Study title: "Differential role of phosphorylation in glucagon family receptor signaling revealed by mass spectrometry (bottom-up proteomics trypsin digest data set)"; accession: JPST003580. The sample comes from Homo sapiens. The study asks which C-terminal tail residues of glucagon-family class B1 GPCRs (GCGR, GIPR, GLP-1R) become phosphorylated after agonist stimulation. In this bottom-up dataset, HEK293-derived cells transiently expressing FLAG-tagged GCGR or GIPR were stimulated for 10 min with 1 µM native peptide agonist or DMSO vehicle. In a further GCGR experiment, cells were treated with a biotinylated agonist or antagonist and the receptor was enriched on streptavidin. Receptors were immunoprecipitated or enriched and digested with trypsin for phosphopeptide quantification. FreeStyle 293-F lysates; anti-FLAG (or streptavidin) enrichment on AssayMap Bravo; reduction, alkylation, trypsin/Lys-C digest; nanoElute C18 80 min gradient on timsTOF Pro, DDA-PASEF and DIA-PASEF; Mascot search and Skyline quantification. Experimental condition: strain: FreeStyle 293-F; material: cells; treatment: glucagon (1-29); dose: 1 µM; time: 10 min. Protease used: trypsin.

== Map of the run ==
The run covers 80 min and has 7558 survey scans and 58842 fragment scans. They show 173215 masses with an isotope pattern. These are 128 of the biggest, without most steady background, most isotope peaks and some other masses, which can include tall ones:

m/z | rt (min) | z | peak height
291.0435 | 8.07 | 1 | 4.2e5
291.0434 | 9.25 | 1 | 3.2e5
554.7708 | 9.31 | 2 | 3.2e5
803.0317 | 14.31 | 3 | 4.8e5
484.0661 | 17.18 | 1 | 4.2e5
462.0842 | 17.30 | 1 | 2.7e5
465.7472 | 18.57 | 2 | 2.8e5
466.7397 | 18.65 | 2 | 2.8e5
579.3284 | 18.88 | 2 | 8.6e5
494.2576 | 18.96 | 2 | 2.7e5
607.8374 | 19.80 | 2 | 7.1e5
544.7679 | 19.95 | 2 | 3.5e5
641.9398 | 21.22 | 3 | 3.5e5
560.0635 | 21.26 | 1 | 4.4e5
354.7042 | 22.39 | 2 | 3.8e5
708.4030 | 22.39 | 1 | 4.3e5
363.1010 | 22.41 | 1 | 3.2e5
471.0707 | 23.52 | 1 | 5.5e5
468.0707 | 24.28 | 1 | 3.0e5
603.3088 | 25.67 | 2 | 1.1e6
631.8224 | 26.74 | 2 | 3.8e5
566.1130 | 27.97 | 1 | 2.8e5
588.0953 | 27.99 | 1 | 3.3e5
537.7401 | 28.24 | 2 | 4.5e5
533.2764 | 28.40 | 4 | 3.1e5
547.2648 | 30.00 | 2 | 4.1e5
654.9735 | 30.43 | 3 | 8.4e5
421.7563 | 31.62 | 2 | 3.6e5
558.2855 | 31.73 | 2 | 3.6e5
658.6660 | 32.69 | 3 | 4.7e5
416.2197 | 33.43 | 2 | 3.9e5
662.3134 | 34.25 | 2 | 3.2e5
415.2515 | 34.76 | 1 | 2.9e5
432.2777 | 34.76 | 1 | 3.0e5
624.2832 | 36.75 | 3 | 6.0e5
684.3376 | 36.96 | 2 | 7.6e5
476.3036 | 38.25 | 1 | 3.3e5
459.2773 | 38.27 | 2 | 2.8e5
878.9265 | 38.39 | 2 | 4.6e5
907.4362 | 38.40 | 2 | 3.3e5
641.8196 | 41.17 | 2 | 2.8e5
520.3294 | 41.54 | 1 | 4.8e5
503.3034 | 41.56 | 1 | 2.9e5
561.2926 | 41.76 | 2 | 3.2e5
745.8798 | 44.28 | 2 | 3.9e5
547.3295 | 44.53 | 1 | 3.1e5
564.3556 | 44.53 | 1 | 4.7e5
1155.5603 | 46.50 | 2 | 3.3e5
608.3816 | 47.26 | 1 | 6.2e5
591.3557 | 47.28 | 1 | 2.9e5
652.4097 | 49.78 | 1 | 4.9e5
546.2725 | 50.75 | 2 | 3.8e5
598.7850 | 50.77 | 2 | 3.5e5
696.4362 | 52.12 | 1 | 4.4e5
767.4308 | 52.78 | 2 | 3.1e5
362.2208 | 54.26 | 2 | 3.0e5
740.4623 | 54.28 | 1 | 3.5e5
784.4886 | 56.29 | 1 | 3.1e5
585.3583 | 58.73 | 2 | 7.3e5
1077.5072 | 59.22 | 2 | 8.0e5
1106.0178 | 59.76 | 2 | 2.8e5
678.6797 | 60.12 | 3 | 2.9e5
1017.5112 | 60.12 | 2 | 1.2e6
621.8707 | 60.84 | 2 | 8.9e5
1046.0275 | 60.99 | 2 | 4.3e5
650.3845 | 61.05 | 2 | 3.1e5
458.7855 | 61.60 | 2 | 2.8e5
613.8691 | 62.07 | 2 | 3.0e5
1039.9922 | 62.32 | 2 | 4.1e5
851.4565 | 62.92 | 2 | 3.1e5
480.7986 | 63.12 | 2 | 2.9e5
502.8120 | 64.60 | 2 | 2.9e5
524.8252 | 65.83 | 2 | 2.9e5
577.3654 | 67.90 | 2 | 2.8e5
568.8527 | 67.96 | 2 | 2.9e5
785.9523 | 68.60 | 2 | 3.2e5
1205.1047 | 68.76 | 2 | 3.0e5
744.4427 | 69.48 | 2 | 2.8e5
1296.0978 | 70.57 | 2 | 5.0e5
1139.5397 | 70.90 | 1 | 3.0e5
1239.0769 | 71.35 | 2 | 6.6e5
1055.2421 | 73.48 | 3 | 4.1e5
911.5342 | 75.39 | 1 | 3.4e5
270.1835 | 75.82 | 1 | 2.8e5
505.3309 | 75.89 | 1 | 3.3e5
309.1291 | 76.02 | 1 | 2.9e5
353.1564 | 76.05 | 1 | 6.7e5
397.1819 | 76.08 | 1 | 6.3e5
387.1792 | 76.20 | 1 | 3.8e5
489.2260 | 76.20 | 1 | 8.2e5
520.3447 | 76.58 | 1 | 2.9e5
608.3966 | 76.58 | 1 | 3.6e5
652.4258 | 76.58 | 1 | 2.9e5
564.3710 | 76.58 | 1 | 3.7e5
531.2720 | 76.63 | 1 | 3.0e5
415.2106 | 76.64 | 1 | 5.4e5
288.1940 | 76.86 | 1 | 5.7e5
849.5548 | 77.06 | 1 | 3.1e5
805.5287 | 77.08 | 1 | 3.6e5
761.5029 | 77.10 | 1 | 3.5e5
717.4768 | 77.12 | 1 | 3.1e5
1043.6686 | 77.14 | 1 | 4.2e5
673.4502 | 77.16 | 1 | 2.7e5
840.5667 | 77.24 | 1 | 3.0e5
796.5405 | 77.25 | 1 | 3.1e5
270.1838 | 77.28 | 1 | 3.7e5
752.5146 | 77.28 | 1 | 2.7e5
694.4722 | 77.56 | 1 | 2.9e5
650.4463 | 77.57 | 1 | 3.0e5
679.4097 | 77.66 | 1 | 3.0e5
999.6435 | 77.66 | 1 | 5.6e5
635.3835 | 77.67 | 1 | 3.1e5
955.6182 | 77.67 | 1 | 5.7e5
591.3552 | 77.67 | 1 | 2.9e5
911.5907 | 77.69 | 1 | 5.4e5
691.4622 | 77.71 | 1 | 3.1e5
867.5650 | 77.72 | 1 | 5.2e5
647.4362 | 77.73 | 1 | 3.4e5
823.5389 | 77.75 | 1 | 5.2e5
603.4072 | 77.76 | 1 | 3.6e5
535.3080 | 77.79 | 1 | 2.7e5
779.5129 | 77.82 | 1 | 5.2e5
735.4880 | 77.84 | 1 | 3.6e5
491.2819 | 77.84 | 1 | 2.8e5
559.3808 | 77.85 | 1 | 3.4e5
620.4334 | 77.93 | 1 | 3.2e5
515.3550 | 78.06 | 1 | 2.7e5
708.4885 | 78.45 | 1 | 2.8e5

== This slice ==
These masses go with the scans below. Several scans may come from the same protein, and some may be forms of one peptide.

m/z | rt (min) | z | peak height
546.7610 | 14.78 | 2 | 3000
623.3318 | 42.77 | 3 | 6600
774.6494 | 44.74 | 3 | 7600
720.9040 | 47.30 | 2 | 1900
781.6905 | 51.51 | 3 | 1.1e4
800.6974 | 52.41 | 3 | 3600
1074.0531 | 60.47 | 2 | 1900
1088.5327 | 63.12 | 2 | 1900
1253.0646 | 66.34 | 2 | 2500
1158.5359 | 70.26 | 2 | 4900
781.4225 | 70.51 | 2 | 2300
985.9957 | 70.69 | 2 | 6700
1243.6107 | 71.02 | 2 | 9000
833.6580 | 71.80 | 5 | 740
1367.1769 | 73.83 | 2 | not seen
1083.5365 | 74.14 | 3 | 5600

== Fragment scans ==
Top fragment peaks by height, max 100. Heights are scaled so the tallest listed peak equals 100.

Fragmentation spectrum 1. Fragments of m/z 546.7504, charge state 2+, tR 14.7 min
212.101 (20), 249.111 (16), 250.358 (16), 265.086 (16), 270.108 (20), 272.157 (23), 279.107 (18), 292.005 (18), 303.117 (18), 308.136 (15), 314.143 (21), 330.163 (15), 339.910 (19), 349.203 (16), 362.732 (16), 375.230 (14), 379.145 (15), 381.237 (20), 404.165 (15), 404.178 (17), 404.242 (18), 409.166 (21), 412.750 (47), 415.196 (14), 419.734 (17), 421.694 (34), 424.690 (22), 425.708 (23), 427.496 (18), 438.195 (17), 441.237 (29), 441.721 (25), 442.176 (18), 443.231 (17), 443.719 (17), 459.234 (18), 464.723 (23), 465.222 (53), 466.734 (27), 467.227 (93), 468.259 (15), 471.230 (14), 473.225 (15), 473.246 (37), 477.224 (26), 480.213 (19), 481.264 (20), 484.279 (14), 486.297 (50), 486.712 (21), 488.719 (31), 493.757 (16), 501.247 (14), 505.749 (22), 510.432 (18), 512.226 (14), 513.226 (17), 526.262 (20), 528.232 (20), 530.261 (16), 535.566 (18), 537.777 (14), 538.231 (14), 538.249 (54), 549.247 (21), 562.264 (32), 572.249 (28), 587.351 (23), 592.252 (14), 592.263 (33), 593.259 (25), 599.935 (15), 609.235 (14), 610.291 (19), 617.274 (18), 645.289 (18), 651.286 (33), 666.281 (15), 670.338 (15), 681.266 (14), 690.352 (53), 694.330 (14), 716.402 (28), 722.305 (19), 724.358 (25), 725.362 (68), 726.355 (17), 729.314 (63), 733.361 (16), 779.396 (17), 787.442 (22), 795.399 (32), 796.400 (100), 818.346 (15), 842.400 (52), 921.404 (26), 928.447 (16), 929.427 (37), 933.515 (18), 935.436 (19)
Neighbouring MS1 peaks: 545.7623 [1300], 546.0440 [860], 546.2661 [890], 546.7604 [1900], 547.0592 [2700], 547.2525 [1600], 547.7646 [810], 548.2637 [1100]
Peak labels:
477.224 → y4
592.252 → y5
729.314 → y6
842.400 → y7
929.427 → y8
465.222 → y8++
501.247 → b4
473.246 → a4
538.231 → parent-NH3++
Interpretation: YSLHDNSEK (0.90)

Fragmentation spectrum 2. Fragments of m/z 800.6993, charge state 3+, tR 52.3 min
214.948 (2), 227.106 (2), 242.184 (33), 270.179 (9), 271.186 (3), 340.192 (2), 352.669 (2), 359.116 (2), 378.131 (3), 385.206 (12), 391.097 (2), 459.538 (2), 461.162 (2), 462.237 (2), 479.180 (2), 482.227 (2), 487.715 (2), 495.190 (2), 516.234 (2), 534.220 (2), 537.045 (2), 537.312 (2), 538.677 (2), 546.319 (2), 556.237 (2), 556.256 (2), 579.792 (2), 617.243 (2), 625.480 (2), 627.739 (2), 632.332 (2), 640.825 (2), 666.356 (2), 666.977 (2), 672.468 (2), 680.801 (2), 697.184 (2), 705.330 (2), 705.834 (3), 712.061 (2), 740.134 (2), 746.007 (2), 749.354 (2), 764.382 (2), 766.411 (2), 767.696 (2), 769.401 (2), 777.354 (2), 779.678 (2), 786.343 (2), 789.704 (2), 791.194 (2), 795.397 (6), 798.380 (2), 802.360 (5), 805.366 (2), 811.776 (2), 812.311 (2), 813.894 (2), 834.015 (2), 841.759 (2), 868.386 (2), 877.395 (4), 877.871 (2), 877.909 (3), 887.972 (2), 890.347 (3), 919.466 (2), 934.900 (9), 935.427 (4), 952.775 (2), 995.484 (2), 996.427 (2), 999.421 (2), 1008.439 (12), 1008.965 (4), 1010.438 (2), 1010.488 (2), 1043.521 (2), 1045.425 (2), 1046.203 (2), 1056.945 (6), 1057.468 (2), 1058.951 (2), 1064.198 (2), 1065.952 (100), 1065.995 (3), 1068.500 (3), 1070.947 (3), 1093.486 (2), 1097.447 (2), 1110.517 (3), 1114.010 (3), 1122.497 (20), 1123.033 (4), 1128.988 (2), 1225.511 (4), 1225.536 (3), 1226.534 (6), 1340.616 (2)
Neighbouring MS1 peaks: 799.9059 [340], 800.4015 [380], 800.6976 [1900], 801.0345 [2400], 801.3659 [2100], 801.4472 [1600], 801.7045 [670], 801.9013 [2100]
Peak labels:
537.312 → y4
666.356 → y5
795.397 → y6
995.484 → y8
1110.517 → y9
1225.536 → y10
705.330 → y12++
877.395 → y15++
934.900 → y16++
1008.439 → y17++
1065.952 → y18++
1122.497 → y19++
270.179 → b2
385.206 → b3
1093.486 → y9-NH3
868.386 → y15-H2O++
999.421 → y17-H2O++
1056.945 → y18-H2O++
242.184 → a2
359.116 → DEN internal
378.131 → DFD internal
705.834 → y12++ iso1
Interpretation: [Carbamidomethyl]-VIDFDENTALDDAEEESFRK (0.80)

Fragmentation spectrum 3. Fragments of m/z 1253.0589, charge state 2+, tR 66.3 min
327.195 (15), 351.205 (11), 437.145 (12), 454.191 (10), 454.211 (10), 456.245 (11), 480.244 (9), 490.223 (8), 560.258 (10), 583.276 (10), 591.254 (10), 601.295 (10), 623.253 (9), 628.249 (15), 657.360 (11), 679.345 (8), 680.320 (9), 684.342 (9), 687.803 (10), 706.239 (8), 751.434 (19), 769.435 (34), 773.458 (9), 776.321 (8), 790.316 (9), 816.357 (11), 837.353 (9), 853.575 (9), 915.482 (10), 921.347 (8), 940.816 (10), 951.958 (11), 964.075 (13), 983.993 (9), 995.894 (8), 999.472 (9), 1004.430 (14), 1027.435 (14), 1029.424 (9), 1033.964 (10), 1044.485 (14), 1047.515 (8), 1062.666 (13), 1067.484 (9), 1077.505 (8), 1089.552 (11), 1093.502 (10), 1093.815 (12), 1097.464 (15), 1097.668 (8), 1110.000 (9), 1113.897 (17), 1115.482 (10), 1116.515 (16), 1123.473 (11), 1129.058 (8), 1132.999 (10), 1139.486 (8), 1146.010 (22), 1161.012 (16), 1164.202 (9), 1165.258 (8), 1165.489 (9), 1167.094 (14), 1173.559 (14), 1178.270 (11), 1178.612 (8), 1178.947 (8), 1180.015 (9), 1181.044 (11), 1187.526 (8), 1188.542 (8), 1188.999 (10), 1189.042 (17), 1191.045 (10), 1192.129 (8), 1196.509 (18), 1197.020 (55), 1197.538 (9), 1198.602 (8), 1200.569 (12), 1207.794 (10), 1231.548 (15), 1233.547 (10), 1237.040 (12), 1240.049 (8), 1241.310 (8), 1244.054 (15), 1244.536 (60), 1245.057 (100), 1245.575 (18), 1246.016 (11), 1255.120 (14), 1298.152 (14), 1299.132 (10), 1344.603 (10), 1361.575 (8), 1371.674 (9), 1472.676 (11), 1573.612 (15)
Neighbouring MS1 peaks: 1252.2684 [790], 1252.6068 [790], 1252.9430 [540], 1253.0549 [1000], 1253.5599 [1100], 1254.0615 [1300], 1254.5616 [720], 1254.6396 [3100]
Peak labels:
454.211 → y3
1027.435 → y8
1146.010 → y19++
327.195 → b3
456.245 → b4
769.435 → b7
1047.515 → b9
1196.509 → y10-NH3
751.434 → b7-H2O
915.482 → b8-NH3
1244.054 → parent-NH3++
Interpretation: NVLELSIYDEDSVTEDDIC[Carbamidomethyl]FK at M+1 (0.60)

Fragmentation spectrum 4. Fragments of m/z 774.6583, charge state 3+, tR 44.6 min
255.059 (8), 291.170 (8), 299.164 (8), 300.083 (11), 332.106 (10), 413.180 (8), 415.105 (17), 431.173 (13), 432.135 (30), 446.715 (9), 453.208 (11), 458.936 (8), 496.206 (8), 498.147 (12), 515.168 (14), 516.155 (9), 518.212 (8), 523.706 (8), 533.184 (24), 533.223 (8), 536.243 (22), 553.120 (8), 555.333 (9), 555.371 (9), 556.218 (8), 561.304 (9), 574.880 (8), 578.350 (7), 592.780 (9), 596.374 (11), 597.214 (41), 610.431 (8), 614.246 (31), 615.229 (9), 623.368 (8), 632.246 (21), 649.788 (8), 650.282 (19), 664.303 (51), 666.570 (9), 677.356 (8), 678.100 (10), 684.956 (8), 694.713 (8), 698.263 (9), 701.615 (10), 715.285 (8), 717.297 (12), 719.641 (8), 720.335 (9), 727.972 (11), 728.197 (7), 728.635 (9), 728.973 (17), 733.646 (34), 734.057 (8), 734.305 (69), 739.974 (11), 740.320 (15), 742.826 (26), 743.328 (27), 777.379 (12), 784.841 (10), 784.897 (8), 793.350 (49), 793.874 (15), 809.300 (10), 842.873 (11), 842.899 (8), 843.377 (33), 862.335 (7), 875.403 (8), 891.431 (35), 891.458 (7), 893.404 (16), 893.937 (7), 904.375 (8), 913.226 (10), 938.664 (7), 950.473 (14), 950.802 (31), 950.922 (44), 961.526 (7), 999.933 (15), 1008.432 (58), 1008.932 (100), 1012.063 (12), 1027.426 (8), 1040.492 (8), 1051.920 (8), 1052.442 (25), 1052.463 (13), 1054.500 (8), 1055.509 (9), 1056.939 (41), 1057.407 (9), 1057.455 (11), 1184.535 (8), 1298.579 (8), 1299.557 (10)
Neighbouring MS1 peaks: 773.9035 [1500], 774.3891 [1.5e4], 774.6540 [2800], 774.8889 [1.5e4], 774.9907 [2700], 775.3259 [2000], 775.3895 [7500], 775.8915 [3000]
Peak labels:
453.208 → y3
432.135 → b4
533.184 → b5
632.246 → b6
1052.442 → y16-NH3++
300.083 → b3-NH3
415.105 → b4-NH3
515.168 → b5-H2O
516.155 → b5-NH3
614.246 → b6-H2O
615.229 → b6-NH3
715.285 → b7-H2O
Interpretation: NSDDTVTWDEYNIQM[Carbamidomethyl]YDR (0.25); alternatively NSDDTVTWDE[Carbamidomethyl]YNIQMYDR (0.05); alternatively NSDDTVTWD[Carbamidomethyl]EYNIQMYDR (0.05)
Too few site-determining ions to place the modification firmly.

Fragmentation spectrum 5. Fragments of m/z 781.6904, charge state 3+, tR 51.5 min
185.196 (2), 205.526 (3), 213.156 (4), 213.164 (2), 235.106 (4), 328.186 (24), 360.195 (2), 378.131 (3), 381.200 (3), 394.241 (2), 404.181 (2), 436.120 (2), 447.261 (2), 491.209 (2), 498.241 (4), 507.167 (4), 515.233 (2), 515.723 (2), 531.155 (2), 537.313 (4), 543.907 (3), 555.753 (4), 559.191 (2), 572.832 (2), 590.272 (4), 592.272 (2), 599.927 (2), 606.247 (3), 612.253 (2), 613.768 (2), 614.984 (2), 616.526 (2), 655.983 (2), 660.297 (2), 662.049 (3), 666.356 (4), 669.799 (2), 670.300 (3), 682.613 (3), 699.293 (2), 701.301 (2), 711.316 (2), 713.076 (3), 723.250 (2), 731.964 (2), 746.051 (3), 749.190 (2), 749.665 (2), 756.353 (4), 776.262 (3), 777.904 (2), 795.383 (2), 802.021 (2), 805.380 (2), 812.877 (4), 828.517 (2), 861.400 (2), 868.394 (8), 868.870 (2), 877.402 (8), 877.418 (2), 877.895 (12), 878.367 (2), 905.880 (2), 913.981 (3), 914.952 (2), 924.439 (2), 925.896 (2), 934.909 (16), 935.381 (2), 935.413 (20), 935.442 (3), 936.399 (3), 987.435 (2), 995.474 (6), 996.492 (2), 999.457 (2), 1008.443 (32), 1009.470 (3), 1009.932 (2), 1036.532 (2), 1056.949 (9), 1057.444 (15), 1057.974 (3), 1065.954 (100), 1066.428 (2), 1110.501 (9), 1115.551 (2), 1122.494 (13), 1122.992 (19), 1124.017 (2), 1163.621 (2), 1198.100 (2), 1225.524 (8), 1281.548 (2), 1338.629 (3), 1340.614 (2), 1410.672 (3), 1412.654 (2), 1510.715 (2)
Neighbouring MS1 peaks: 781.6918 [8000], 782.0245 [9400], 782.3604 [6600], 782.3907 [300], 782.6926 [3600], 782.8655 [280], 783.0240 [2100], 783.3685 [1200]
Peak labels:
537.313 → y4
666.356 → y5
924.439 → y7
995.474 → y8
498.241 → y8++
1110.501 → y9
555.753 → y9++
1225.524 → y10
1338.629 → y11
1510.715 → y13
812.877 → y14++
877.402 → y15++
934.909 → y16++
1008.443 → y17++
1065.954 → y18++
1122.494 → y19++
213.156 → b2
328.186 → b3
590.272 → b5
868.394 → y15-H2O++
868.870 → y15-NH3++
925.896 → y16-H2O++
1056.949 → y18-H2O++
1057.444 → y18-NH3++
701.301 → b6-H2O
987.435 → b9-H2O
235.106 → SF internal
378.131 → DFD internal
491.209 → IDFD internal
507.167 → DFDE internal
935.413 → y16++ iso1
1122.992 → y19++ iso1
Interpretation: VIDFDENTALDDAEEESFRK (0.99)

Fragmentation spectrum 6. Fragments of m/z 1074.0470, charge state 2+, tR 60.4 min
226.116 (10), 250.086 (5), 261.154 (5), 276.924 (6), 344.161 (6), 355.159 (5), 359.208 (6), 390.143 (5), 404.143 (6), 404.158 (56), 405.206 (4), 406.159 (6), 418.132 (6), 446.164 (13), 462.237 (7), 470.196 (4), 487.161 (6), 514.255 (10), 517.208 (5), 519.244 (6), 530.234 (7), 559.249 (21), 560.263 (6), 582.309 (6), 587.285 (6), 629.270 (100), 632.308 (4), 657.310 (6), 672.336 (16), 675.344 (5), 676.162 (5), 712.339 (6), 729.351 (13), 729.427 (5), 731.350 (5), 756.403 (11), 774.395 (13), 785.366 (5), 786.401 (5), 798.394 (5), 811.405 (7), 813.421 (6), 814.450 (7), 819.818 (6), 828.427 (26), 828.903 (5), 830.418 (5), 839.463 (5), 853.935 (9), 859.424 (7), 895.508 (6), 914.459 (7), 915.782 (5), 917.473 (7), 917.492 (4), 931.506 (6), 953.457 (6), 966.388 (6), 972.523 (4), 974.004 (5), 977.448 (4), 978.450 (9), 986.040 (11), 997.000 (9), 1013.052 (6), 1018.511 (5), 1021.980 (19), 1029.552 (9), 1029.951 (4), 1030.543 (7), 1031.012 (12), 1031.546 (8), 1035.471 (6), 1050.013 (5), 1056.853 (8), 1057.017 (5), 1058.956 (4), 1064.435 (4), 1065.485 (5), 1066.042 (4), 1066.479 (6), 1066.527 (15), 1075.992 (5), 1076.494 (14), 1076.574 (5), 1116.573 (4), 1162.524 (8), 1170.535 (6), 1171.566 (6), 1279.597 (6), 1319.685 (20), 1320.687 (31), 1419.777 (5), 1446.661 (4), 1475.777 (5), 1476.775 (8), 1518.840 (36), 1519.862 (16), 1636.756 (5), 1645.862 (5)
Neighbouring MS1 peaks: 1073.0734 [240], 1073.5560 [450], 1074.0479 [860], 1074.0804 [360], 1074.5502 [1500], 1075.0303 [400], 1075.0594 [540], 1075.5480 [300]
Peak labels:
250.086 → y2
404.158 → y4
629.270 → y6
1066.527 → y10
1319.685 → y12
1475.777 → y14
446.164 → b3
559.249 → b4
672.336 → b5
729.351 → b6
828.427 → b7
1419.777 → b12
1518.840 → b13
226.116 → PGA internal
1320.687 → y12 iso1
1476.775 → y14 iso1
Interpretation: [Carbamidomethyl]-LC[Carbamidomethyl]DLLGVPRPQLVPQPGAC[Carbamidomethyl] (0.75)

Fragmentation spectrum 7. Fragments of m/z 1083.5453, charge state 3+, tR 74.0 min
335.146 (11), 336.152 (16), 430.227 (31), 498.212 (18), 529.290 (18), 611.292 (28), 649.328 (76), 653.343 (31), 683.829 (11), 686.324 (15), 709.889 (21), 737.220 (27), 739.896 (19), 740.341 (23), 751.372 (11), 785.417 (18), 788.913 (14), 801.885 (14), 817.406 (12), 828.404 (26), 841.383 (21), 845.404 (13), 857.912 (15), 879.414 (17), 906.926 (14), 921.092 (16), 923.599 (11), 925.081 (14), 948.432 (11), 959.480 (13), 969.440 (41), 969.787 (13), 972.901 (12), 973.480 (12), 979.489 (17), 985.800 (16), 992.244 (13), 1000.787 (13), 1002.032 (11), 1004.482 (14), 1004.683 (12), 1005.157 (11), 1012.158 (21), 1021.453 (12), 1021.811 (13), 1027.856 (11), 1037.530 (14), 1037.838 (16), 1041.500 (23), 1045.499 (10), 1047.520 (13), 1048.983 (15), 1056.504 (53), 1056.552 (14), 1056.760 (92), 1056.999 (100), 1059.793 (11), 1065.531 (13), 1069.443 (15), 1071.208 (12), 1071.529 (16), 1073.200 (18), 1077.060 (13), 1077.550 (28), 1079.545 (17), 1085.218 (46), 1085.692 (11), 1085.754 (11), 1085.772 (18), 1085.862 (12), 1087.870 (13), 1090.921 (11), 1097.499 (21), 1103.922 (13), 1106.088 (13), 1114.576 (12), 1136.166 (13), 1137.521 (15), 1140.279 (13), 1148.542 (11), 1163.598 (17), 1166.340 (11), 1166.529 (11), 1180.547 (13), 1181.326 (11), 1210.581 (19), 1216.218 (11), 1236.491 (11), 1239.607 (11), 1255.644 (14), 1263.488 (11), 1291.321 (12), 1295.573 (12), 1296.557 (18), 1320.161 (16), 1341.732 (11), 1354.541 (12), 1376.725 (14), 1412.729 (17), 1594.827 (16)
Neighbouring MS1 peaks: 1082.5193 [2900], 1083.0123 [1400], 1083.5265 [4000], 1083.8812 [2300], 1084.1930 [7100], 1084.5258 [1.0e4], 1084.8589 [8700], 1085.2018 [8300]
Peak labels:
335.146 → y2
498.212 → y3
611.292 → y4
740.341 → y5
841.383 → y6
969.440 → y7
1097.499 → y8
1210.581 → y9
906.926 → y15++
1594.827 → b14
1137.521 → y19-NH3++
653.343 → b11-H2O++
709.889 → b12-H2O++
788.913 → b14-H2O++
Interpretation: RLDLILSFDYSLSAPFEALQQTELYC[Carbamidomethyl]R (0.90)
Looks chimeric with: LC[Carbamidomethyl]QVLC[Carbamidomethyl]ALGNQLC[Carbamidomethyl]ALLGADSDVETPSNFGK (3+, m/z 1084.19): y6 649.328, y8 879.414, y11 1180.547, y12 1295.573

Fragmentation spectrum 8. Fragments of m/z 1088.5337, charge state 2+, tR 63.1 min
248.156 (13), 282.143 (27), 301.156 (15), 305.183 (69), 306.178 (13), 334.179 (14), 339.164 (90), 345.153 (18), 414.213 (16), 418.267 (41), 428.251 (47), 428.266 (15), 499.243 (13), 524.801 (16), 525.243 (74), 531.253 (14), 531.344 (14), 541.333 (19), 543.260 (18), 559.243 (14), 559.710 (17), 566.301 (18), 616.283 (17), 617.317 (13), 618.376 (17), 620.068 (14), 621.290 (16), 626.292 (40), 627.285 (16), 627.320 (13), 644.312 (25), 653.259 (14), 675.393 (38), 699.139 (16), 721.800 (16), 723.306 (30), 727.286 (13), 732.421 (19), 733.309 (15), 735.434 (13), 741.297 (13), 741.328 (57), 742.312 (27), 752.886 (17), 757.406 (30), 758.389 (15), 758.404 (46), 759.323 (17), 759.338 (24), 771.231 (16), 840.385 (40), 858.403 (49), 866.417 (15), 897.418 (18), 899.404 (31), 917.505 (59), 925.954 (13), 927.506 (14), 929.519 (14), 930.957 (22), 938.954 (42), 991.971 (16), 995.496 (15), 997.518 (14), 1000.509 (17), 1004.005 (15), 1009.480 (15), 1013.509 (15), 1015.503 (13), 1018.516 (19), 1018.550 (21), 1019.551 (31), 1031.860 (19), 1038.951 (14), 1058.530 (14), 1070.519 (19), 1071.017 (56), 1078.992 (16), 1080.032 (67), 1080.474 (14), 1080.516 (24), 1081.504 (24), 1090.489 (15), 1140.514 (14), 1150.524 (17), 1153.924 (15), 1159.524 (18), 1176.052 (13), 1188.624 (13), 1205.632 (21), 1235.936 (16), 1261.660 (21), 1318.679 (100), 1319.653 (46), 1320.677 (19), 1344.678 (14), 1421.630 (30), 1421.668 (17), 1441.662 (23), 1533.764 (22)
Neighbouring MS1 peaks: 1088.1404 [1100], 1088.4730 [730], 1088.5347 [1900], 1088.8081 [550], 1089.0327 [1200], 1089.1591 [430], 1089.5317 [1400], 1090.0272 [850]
Peak labels:
248.156 → y2
305.183 → y3
418.267 → y4
531.344 → y5
618.376 → y6
675.393 → y7
732.421 → y8
917.505 → y10
1018.550 → y11
1261.660 → y13
1318.679 → y14
938.954 → y19++
995.496 → y20++
543.260 → b4
644.312 → b5
759.338 → b6
858.403 → b7
758.389 → y16-NH3++
282.143 → b2-H2O
339.164 → b3-H2O
525.243 → b4-H2O
626.292 → b5-H2O
741.328 → b6-H2O
840.385 → b7-H2O
897.418 → b8-H2O
1140.514 → b10-H2O
1080.032 → parent-NH3++
345.153 → GWT internal
Interpretation: [Carbamidomethyl]-EIGWTDVGGWTGQGGSILGTK (0.40); alternatively E[Carbamidomethyl]IGWTDVGGWTGQGGSILGTK (0.25)
Too few site-determining ions to place the modification firmly.

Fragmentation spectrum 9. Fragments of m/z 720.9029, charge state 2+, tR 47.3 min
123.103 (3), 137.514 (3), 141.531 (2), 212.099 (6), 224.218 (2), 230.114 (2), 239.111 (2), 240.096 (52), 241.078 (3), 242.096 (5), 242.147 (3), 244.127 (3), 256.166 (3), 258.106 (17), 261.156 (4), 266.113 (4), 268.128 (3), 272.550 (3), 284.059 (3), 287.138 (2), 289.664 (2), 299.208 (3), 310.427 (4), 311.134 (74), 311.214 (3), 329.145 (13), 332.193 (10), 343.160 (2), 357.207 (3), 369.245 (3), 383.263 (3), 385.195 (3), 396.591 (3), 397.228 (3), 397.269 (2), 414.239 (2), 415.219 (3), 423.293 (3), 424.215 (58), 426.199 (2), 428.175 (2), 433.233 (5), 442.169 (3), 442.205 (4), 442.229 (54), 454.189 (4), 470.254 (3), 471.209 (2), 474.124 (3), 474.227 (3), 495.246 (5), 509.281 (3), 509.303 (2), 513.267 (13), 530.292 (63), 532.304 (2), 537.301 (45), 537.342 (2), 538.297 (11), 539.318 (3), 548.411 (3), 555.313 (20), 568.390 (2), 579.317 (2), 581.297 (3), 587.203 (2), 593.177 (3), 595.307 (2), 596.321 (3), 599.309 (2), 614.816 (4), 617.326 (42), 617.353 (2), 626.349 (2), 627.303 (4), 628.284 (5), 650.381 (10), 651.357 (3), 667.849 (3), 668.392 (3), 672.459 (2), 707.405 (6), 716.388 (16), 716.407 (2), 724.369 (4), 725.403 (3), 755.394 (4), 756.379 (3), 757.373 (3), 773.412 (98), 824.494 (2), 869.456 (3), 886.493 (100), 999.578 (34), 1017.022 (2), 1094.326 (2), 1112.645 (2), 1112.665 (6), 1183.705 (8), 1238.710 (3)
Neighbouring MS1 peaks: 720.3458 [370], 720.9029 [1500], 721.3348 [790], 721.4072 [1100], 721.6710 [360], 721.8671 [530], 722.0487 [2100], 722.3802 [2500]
Peak labels:
261.156 → y2
332.193 → y3
433.233 → y4
530.292 → y5
617.326 → y6
716.388 → y7
773.412 → y8
886.493 → y9
999.578 → y10
1112.665 → y11
1183.705 → y12
258.106 → b2
329.145 → b3
442.229 → b4
555.313 → b5
668.392 → b6
824.494 → b8
244.127 → y2-NH3
513.267 → y5-NH3
599.309 → y6-H2O
755.394 → y8-H2O
756.379 → y8-NH3
869.456 → y9-NH3
240.096 → b2-H2O
311.134 → b3-H2O
424.215 → b4-H2O
537.301 → b5-H2O
650.381 → b6-H2O
707.405 → b7-H2O
230.114 → a2
256.166 → AAL internal
383.263 → ILGV internal
Interpretation: [Carbamidomethyl]-EAALILGVSPTANK (0.25); alternatively E[Carbamidomethyl]AALILGVSPTANK (0.20)
Too few site-determining ions to place the modification firmly.

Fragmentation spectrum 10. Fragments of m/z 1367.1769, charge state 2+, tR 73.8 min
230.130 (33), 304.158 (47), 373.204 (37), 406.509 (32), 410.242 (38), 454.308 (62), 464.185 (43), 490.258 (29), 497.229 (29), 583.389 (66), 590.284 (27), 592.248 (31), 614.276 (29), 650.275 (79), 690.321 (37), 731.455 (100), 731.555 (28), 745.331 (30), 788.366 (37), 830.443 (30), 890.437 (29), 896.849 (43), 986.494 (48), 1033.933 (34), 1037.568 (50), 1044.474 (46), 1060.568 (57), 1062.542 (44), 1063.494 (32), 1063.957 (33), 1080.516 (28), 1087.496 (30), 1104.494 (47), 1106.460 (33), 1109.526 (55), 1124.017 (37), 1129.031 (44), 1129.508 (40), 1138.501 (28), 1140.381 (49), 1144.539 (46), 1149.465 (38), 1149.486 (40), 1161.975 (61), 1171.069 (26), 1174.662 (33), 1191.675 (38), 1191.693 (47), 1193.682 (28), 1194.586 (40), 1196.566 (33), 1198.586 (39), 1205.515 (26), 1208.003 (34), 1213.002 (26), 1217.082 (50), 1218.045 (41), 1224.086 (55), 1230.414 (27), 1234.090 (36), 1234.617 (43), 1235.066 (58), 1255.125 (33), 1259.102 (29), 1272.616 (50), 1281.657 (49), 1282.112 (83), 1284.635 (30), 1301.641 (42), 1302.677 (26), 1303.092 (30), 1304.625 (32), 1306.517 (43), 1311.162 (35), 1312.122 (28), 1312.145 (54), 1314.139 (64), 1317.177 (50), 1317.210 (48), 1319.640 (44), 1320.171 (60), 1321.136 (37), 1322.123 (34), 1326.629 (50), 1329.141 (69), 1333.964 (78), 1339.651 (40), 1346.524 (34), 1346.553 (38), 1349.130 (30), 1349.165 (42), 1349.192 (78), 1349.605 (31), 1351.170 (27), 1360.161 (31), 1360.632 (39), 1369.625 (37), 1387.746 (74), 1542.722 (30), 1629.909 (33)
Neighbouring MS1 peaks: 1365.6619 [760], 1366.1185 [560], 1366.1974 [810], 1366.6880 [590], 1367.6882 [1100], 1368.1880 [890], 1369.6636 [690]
Peak labels: none
Interpretation: not identified

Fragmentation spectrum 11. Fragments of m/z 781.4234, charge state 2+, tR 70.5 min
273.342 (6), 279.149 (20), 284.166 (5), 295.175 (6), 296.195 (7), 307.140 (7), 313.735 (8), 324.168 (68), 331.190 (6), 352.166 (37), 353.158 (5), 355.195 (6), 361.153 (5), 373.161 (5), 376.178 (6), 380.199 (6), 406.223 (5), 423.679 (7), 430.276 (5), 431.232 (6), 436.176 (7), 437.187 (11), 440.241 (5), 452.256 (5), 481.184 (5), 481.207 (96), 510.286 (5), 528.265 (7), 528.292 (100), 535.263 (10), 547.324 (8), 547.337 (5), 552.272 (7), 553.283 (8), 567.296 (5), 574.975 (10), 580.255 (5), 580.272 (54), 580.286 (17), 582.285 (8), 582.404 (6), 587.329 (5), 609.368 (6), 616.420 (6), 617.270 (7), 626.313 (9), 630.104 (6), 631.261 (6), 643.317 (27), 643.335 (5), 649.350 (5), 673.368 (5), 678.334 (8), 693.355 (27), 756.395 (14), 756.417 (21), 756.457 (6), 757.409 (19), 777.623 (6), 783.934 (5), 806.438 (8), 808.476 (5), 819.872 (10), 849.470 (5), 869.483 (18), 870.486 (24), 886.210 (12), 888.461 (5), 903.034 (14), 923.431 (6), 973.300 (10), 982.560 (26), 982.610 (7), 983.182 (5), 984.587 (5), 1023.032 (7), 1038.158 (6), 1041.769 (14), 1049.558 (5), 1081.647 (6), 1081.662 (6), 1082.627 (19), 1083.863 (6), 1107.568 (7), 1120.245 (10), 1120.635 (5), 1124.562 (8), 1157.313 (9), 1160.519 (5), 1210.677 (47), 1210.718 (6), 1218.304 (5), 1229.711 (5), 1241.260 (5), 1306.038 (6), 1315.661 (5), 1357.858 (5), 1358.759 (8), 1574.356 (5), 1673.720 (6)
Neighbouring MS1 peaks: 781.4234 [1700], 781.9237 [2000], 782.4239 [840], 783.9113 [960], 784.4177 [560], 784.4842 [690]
Peak labels:
284.166 → y2
431.232 → y3
528.292 → y4
643.317 → y5
756.395 → y6
869.483 → y7
982.560 → y8
1081.647 → y9
1210.677 → y10
352.166 → b2
481.207 → b3
580.272 → b4
693.355 → b5
806.438 → b6
324.168 → a2
Interpretation: [Carbamidomethyl]-FFEVILIDPFHK (0.75)

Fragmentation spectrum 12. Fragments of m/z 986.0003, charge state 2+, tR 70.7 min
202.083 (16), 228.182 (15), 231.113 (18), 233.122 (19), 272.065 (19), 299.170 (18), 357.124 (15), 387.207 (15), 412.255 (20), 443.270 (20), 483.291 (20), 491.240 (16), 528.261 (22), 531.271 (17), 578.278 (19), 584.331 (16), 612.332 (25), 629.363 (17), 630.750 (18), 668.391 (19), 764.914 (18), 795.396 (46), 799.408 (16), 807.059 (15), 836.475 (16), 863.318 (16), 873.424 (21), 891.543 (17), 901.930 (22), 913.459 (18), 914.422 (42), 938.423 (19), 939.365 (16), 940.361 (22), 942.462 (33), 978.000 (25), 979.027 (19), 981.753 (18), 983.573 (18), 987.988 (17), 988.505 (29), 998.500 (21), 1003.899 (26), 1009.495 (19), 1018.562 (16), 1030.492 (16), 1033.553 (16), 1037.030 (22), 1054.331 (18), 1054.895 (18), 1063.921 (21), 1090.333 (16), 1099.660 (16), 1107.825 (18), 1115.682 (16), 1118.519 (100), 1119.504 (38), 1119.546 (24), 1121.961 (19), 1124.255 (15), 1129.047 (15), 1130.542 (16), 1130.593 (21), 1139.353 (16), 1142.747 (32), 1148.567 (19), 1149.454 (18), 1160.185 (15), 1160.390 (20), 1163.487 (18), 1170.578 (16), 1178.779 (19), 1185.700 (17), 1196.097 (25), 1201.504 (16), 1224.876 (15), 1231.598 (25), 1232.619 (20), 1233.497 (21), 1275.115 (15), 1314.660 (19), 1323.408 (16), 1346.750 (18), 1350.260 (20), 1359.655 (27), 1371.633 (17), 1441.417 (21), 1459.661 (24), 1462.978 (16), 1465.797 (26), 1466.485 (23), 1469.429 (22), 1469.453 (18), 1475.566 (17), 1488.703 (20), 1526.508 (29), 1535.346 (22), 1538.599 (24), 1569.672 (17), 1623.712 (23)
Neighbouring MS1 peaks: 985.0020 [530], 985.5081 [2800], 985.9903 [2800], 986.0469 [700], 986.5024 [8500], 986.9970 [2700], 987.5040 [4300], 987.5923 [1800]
Peak labels:
799.408 → y7
914.422 → y8
1118.519 → y10
1231.598 → y11
1359.655 → y12
1488.703 → y13
299.170 → b3
412.255 → b4
483.291 → b5
612.332 → b6
Interpretation: GQLLAEQLGFDFFEASAK (0.90)

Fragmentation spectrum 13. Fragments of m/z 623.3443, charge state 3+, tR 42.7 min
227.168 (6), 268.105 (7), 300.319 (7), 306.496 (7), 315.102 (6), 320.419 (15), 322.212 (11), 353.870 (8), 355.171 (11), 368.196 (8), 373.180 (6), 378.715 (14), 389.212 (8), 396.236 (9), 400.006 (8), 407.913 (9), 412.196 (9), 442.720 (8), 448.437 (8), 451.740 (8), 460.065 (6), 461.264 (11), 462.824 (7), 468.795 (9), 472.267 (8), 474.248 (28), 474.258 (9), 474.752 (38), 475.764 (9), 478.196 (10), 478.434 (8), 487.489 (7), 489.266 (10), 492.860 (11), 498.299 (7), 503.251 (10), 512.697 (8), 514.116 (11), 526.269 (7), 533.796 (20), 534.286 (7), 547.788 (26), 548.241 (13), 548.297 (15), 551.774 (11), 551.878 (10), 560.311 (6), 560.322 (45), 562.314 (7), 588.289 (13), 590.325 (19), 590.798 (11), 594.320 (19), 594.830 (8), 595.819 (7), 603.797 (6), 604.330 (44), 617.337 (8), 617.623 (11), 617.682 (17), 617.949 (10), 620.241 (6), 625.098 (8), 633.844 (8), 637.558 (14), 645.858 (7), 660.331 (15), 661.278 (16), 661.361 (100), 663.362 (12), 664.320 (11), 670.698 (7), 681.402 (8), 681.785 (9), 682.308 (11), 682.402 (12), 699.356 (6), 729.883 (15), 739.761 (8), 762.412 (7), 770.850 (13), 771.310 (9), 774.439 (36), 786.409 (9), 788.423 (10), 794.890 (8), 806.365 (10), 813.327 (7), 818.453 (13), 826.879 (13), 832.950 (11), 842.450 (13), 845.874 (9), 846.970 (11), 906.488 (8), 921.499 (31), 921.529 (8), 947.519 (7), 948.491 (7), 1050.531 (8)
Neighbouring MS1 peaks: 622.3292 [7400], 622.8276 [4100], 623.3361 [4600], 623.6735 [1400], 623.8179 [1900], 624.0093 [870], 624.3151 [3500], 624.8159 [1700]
Peak labels:
560.311 → y5
661.361 → y6
774.439 → y7
921.529 → y8
461.264 → y8++
594.320 → y10++
681.402 → b6
818.453 → b7
947.519 → b8
474.258 → b8++
547.788 → b9++
604.330 → b10++
373.180 → y3-NH3
378.715 → y7-H2O++
832.950 → y14-NH3++
595.819 → b10-NH3++
645.858 → b11-H2O++
617.337 → parent-H2O+++
Interpretation: SVQRPLHEFITAVQSR (0.70)

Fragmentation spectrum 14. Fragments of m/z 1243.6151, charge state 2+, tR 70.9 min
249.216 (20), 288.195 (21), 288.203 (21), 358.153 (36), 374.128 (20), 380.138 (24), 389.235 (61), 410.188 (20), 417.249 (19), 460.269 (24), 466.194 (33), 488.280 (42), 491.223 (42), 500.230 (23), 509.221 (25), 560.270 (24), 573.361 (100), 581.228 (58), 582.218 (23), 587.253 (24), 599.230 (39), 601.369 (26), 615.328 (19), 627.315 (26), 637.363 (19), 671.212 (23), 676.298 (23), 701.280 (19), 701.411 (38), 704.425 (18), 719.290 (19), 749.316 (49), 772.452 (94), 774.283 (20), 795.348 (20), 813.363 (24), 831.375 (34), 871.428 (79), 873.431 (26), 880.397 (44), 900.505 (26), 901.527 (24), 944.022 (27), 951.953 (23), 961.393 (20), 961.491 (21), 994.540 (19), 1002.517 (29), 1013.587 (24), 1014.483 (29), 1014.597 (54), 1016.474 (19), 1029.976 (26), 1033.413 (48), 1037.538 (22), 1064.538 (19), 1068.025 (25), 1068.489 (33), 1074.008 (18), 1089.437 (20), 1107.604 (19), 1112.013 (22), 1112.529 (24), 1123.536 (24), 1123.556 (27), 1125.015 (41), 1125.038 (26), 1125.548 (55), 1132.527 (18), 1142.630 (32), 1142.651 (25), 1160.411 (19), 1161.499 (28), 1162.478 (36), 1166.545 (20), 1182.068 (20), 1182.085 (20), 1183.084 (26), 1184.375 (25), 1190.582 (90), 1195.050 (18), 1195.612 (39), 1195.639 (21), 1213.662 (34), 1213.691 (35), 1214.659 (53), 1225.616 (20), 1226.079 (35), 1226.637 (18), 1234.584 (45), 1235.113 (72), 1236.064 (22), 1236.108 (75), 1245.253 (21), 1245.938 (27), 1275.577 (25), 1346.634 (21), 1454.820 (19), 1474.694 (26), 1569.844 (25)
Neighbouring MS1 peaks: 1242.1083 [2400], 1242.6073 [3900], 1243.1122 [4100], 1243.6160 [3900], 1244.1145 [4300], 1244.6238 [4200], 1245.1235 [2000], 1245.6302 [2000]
Peak labels:
288.203 → y2
417.249 → y3
488.280 → y4
601.369 → y5
994.540 → y8
1107.604 → y9
1037.538 → y18++
599.230 → b6
880.397 → b9
466.194 → b5-H2O
581.228 → b6-H2O
749.316 → b8-H2O
1474.694 → b14-H2O
1235.113 → parent-NH3++
Interpretation: EPGEADPAIQEELITQ[Deamidated]YLAELR (0.70)

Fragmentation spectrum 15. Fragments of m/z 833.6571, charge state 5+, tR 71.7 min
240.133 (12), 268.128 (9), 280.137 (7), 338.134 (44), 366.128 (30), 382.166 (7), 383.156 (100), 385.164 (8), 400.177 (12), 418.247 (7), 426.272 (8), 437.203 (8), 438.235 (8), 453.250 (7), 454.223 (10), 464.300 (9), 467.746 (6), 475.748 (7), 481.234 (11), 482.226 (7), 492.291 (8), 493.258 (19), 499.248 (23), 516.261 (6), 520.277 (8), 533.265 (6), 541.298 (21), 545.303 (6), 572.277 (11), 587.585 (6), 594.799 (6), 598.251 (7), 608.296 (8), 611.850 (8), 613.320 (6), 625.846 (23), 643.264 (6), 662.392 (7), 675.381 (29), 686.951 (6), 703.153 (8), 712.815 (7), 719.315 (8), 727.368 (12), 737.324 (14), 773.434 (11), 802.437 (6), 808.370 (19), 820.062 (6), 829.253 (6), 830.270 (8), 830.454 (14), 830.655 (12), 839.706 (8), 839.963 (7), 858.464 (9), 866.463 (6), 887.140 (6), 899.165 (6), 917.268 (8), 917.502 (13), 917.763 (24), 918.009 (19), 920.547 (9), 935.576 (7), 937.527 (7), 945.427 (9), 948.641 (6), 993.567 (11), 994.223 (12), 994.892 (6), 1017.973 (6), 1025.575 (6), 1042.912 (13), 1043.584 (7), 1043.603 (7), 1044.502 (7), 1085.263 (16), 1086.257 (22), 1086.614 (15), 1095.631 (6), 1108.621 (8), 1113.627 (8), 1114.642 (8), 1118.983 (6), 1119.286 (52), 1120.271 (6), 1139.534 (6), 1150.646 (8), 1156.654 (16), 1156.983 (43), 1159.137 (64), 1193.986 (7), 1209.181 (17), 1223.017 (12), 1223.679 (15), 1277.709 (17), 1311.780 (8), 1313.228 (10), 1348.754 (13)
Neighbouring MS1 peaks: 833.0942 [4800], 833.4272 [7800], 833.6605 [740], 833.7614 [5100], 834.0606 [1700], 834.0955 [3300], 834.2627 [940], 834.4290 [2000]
Peak labels:
493.258 → y5
608.296 → y6
737.324 → y7
808.370 → y8
945.427 → y9
1044.502 → y10
572.277 → y11++
1159.137 → y22++
899.165 → y26+++
993.567 → y29+++
1085.263 → y32+++
1156.654 → y34+++
400.177 → b3
499.248 → b4
719.315 → y7-H2O
1150.646 → y22-NH3++
268.128 → b2-NH3
382.166 → b3-H2O
383.156 → b3-NH3
481.234 → b4-H2O
482.226 → b4-NH3
866.463 → b17-NH3++
830.270 → parent-NH3^5
280.137 → AAH internal
541.298 → PTLTGA internal
1156.983 → y34+++ iso1
Interpretation: [Carbamidomethyl]-QVDVPTLTGAFGILAAHVPTLQVLRPGLVVVHAEDGTTSK (0.30)

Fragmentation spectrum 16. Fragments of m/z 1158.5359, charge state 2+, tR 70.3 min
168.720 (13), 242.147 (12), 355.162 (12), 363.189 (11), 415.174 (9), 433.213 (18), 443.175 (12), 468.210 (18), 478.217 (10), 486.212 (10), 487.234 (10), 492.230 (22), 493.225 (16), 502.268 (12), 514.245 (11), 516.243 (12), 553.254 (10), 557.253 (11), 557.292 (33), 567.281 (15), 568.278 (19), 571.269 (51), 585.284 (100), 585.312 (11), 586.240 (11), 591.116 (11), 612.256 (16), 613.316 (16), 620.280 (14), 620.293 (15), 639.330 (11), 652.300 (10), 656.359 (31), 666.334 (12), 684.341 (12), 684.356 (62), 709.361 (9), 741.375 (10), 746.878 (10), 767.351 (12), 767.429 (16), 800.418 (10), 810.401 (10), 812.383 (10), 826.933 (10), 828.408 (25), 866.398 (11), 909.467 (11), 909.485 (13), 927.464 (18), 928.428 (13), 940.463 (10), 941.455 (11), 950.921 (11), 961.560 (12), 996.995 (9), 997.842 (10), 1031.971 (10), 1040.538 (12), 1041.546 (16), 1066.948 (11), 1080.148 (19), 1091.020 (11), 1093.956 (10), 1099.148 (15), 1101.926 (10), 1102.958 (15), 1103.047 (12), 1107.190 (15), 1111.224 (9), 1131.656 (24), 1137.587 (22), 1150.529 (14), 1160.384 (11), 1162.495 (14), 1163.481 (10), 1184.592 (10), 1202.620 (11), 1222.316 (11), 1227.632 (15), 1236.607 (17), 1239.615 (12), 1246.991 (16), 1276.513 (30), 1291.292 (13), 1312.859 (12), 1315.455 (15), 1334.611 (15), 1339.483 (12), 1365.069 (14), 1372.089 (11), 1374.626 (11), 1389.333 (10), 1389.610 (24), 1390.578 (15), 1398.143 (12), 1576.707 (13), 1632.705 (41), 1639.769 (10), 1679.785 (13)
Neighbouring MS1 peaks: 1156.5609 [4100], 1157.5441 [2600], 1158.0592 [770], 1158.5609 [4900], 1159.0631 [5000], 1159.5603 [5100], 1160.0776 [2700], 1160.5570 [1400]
Peak labels:
363.189 → y3
492.230 → y4
620.293 → y5
767.351 → y6
1276.513 → y10
1389.610 → y11
1632.705 → y14
866.398 → y15++
486.212 → b5
585.284 → b6
684.356 → b7
741.375 → b8
828.408 → b9
927.464 → b10
468.210 → b5-H2O
567.281 → b6-H2O
666.334 → b7-H2O
810.401 → b9-H2O
909.467 → b10-H2O
1137.587 → b12-H2O
557.292 → a6
656.359 → a7
800.418 → a9
Interpretation: ALADDVVGSVLDC[Carbamidomethyl]FSFQETDK (0.99)

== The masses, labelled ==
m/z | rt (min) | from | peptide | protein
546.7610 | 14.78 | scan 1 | YSLHDNSEK | NCAPG2
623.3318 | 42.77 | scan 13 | SVQRPLHEFITAVQSR (uncertain) | NCAPG2, if the peptide is right
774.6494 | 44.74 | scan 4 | NSDDTVTWDEYNIQM[Carbamidomethyl]YDR (only a guess) | RCN2, if the peptide is right
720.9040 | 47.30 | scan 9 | [Carbamidomethyl]-EAALILGVSPTANK (only a guess) | DNAJC19, if the peptide is right
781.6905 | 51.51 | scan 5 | VIDFDENTALDDAEEESFRK | RCN2
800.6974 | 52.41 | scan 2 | [Carbamidomethyl]-VIDFDENTALDDAEEESFRK (uncertain) | RCN2, if the peptide is right
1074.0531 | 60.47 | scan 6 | [Carbamidomethyl]-LC[Carbamidomethyl]DLLGVPRPQLVPQPGAC[Carbamidomethyl] (uncertain) | TBCD, if the peptide is right
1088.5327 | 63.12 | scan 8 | [Carbamidomethyl]-EIGWTDVGGWTGQGGSILGTK (only a guess) | PFKP, if the peptide is right
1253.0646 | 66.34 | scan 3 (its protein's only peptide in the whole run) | NVLELSIYDEDSVTEDDIC[Carbamidomethyl]FK at M+1 (uncertain) | PLA2G4D, if the peptide is right (rests on one peptide)
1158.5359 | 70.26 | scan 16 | ALADDVVGSVLDC[Carbamidomethyl]FSFQETDK | TBCD
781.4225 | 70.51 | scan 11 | [Carbamidomethyl]-FFEVILIDPFHK (uncertain) | RPL15, if the peptide is right
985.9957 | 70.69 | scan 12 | GQLLAEQLGFDFFEASAK | RAB3B
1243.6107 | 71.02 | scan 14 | EPGEADPAIQEELITQ[Deamidated]YLAELR (uncertain) | TBCD, if the peptide is right
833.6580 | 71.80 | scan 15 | [Carbamidomethyl]-QVDVPTLTGAFGILAAHVPTLQVLRPGLVVVHAEDGTTSK (only a guess) | ATP5F1D, if the peptide is right
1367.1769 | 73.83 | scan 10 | not assigned | -
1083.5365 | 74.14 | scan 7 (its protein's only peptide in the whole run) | RLDLILSFDYSLSAPFEALQQTELYC[Carbamidomethyl]R | PLA2G4D (rests on one peptide)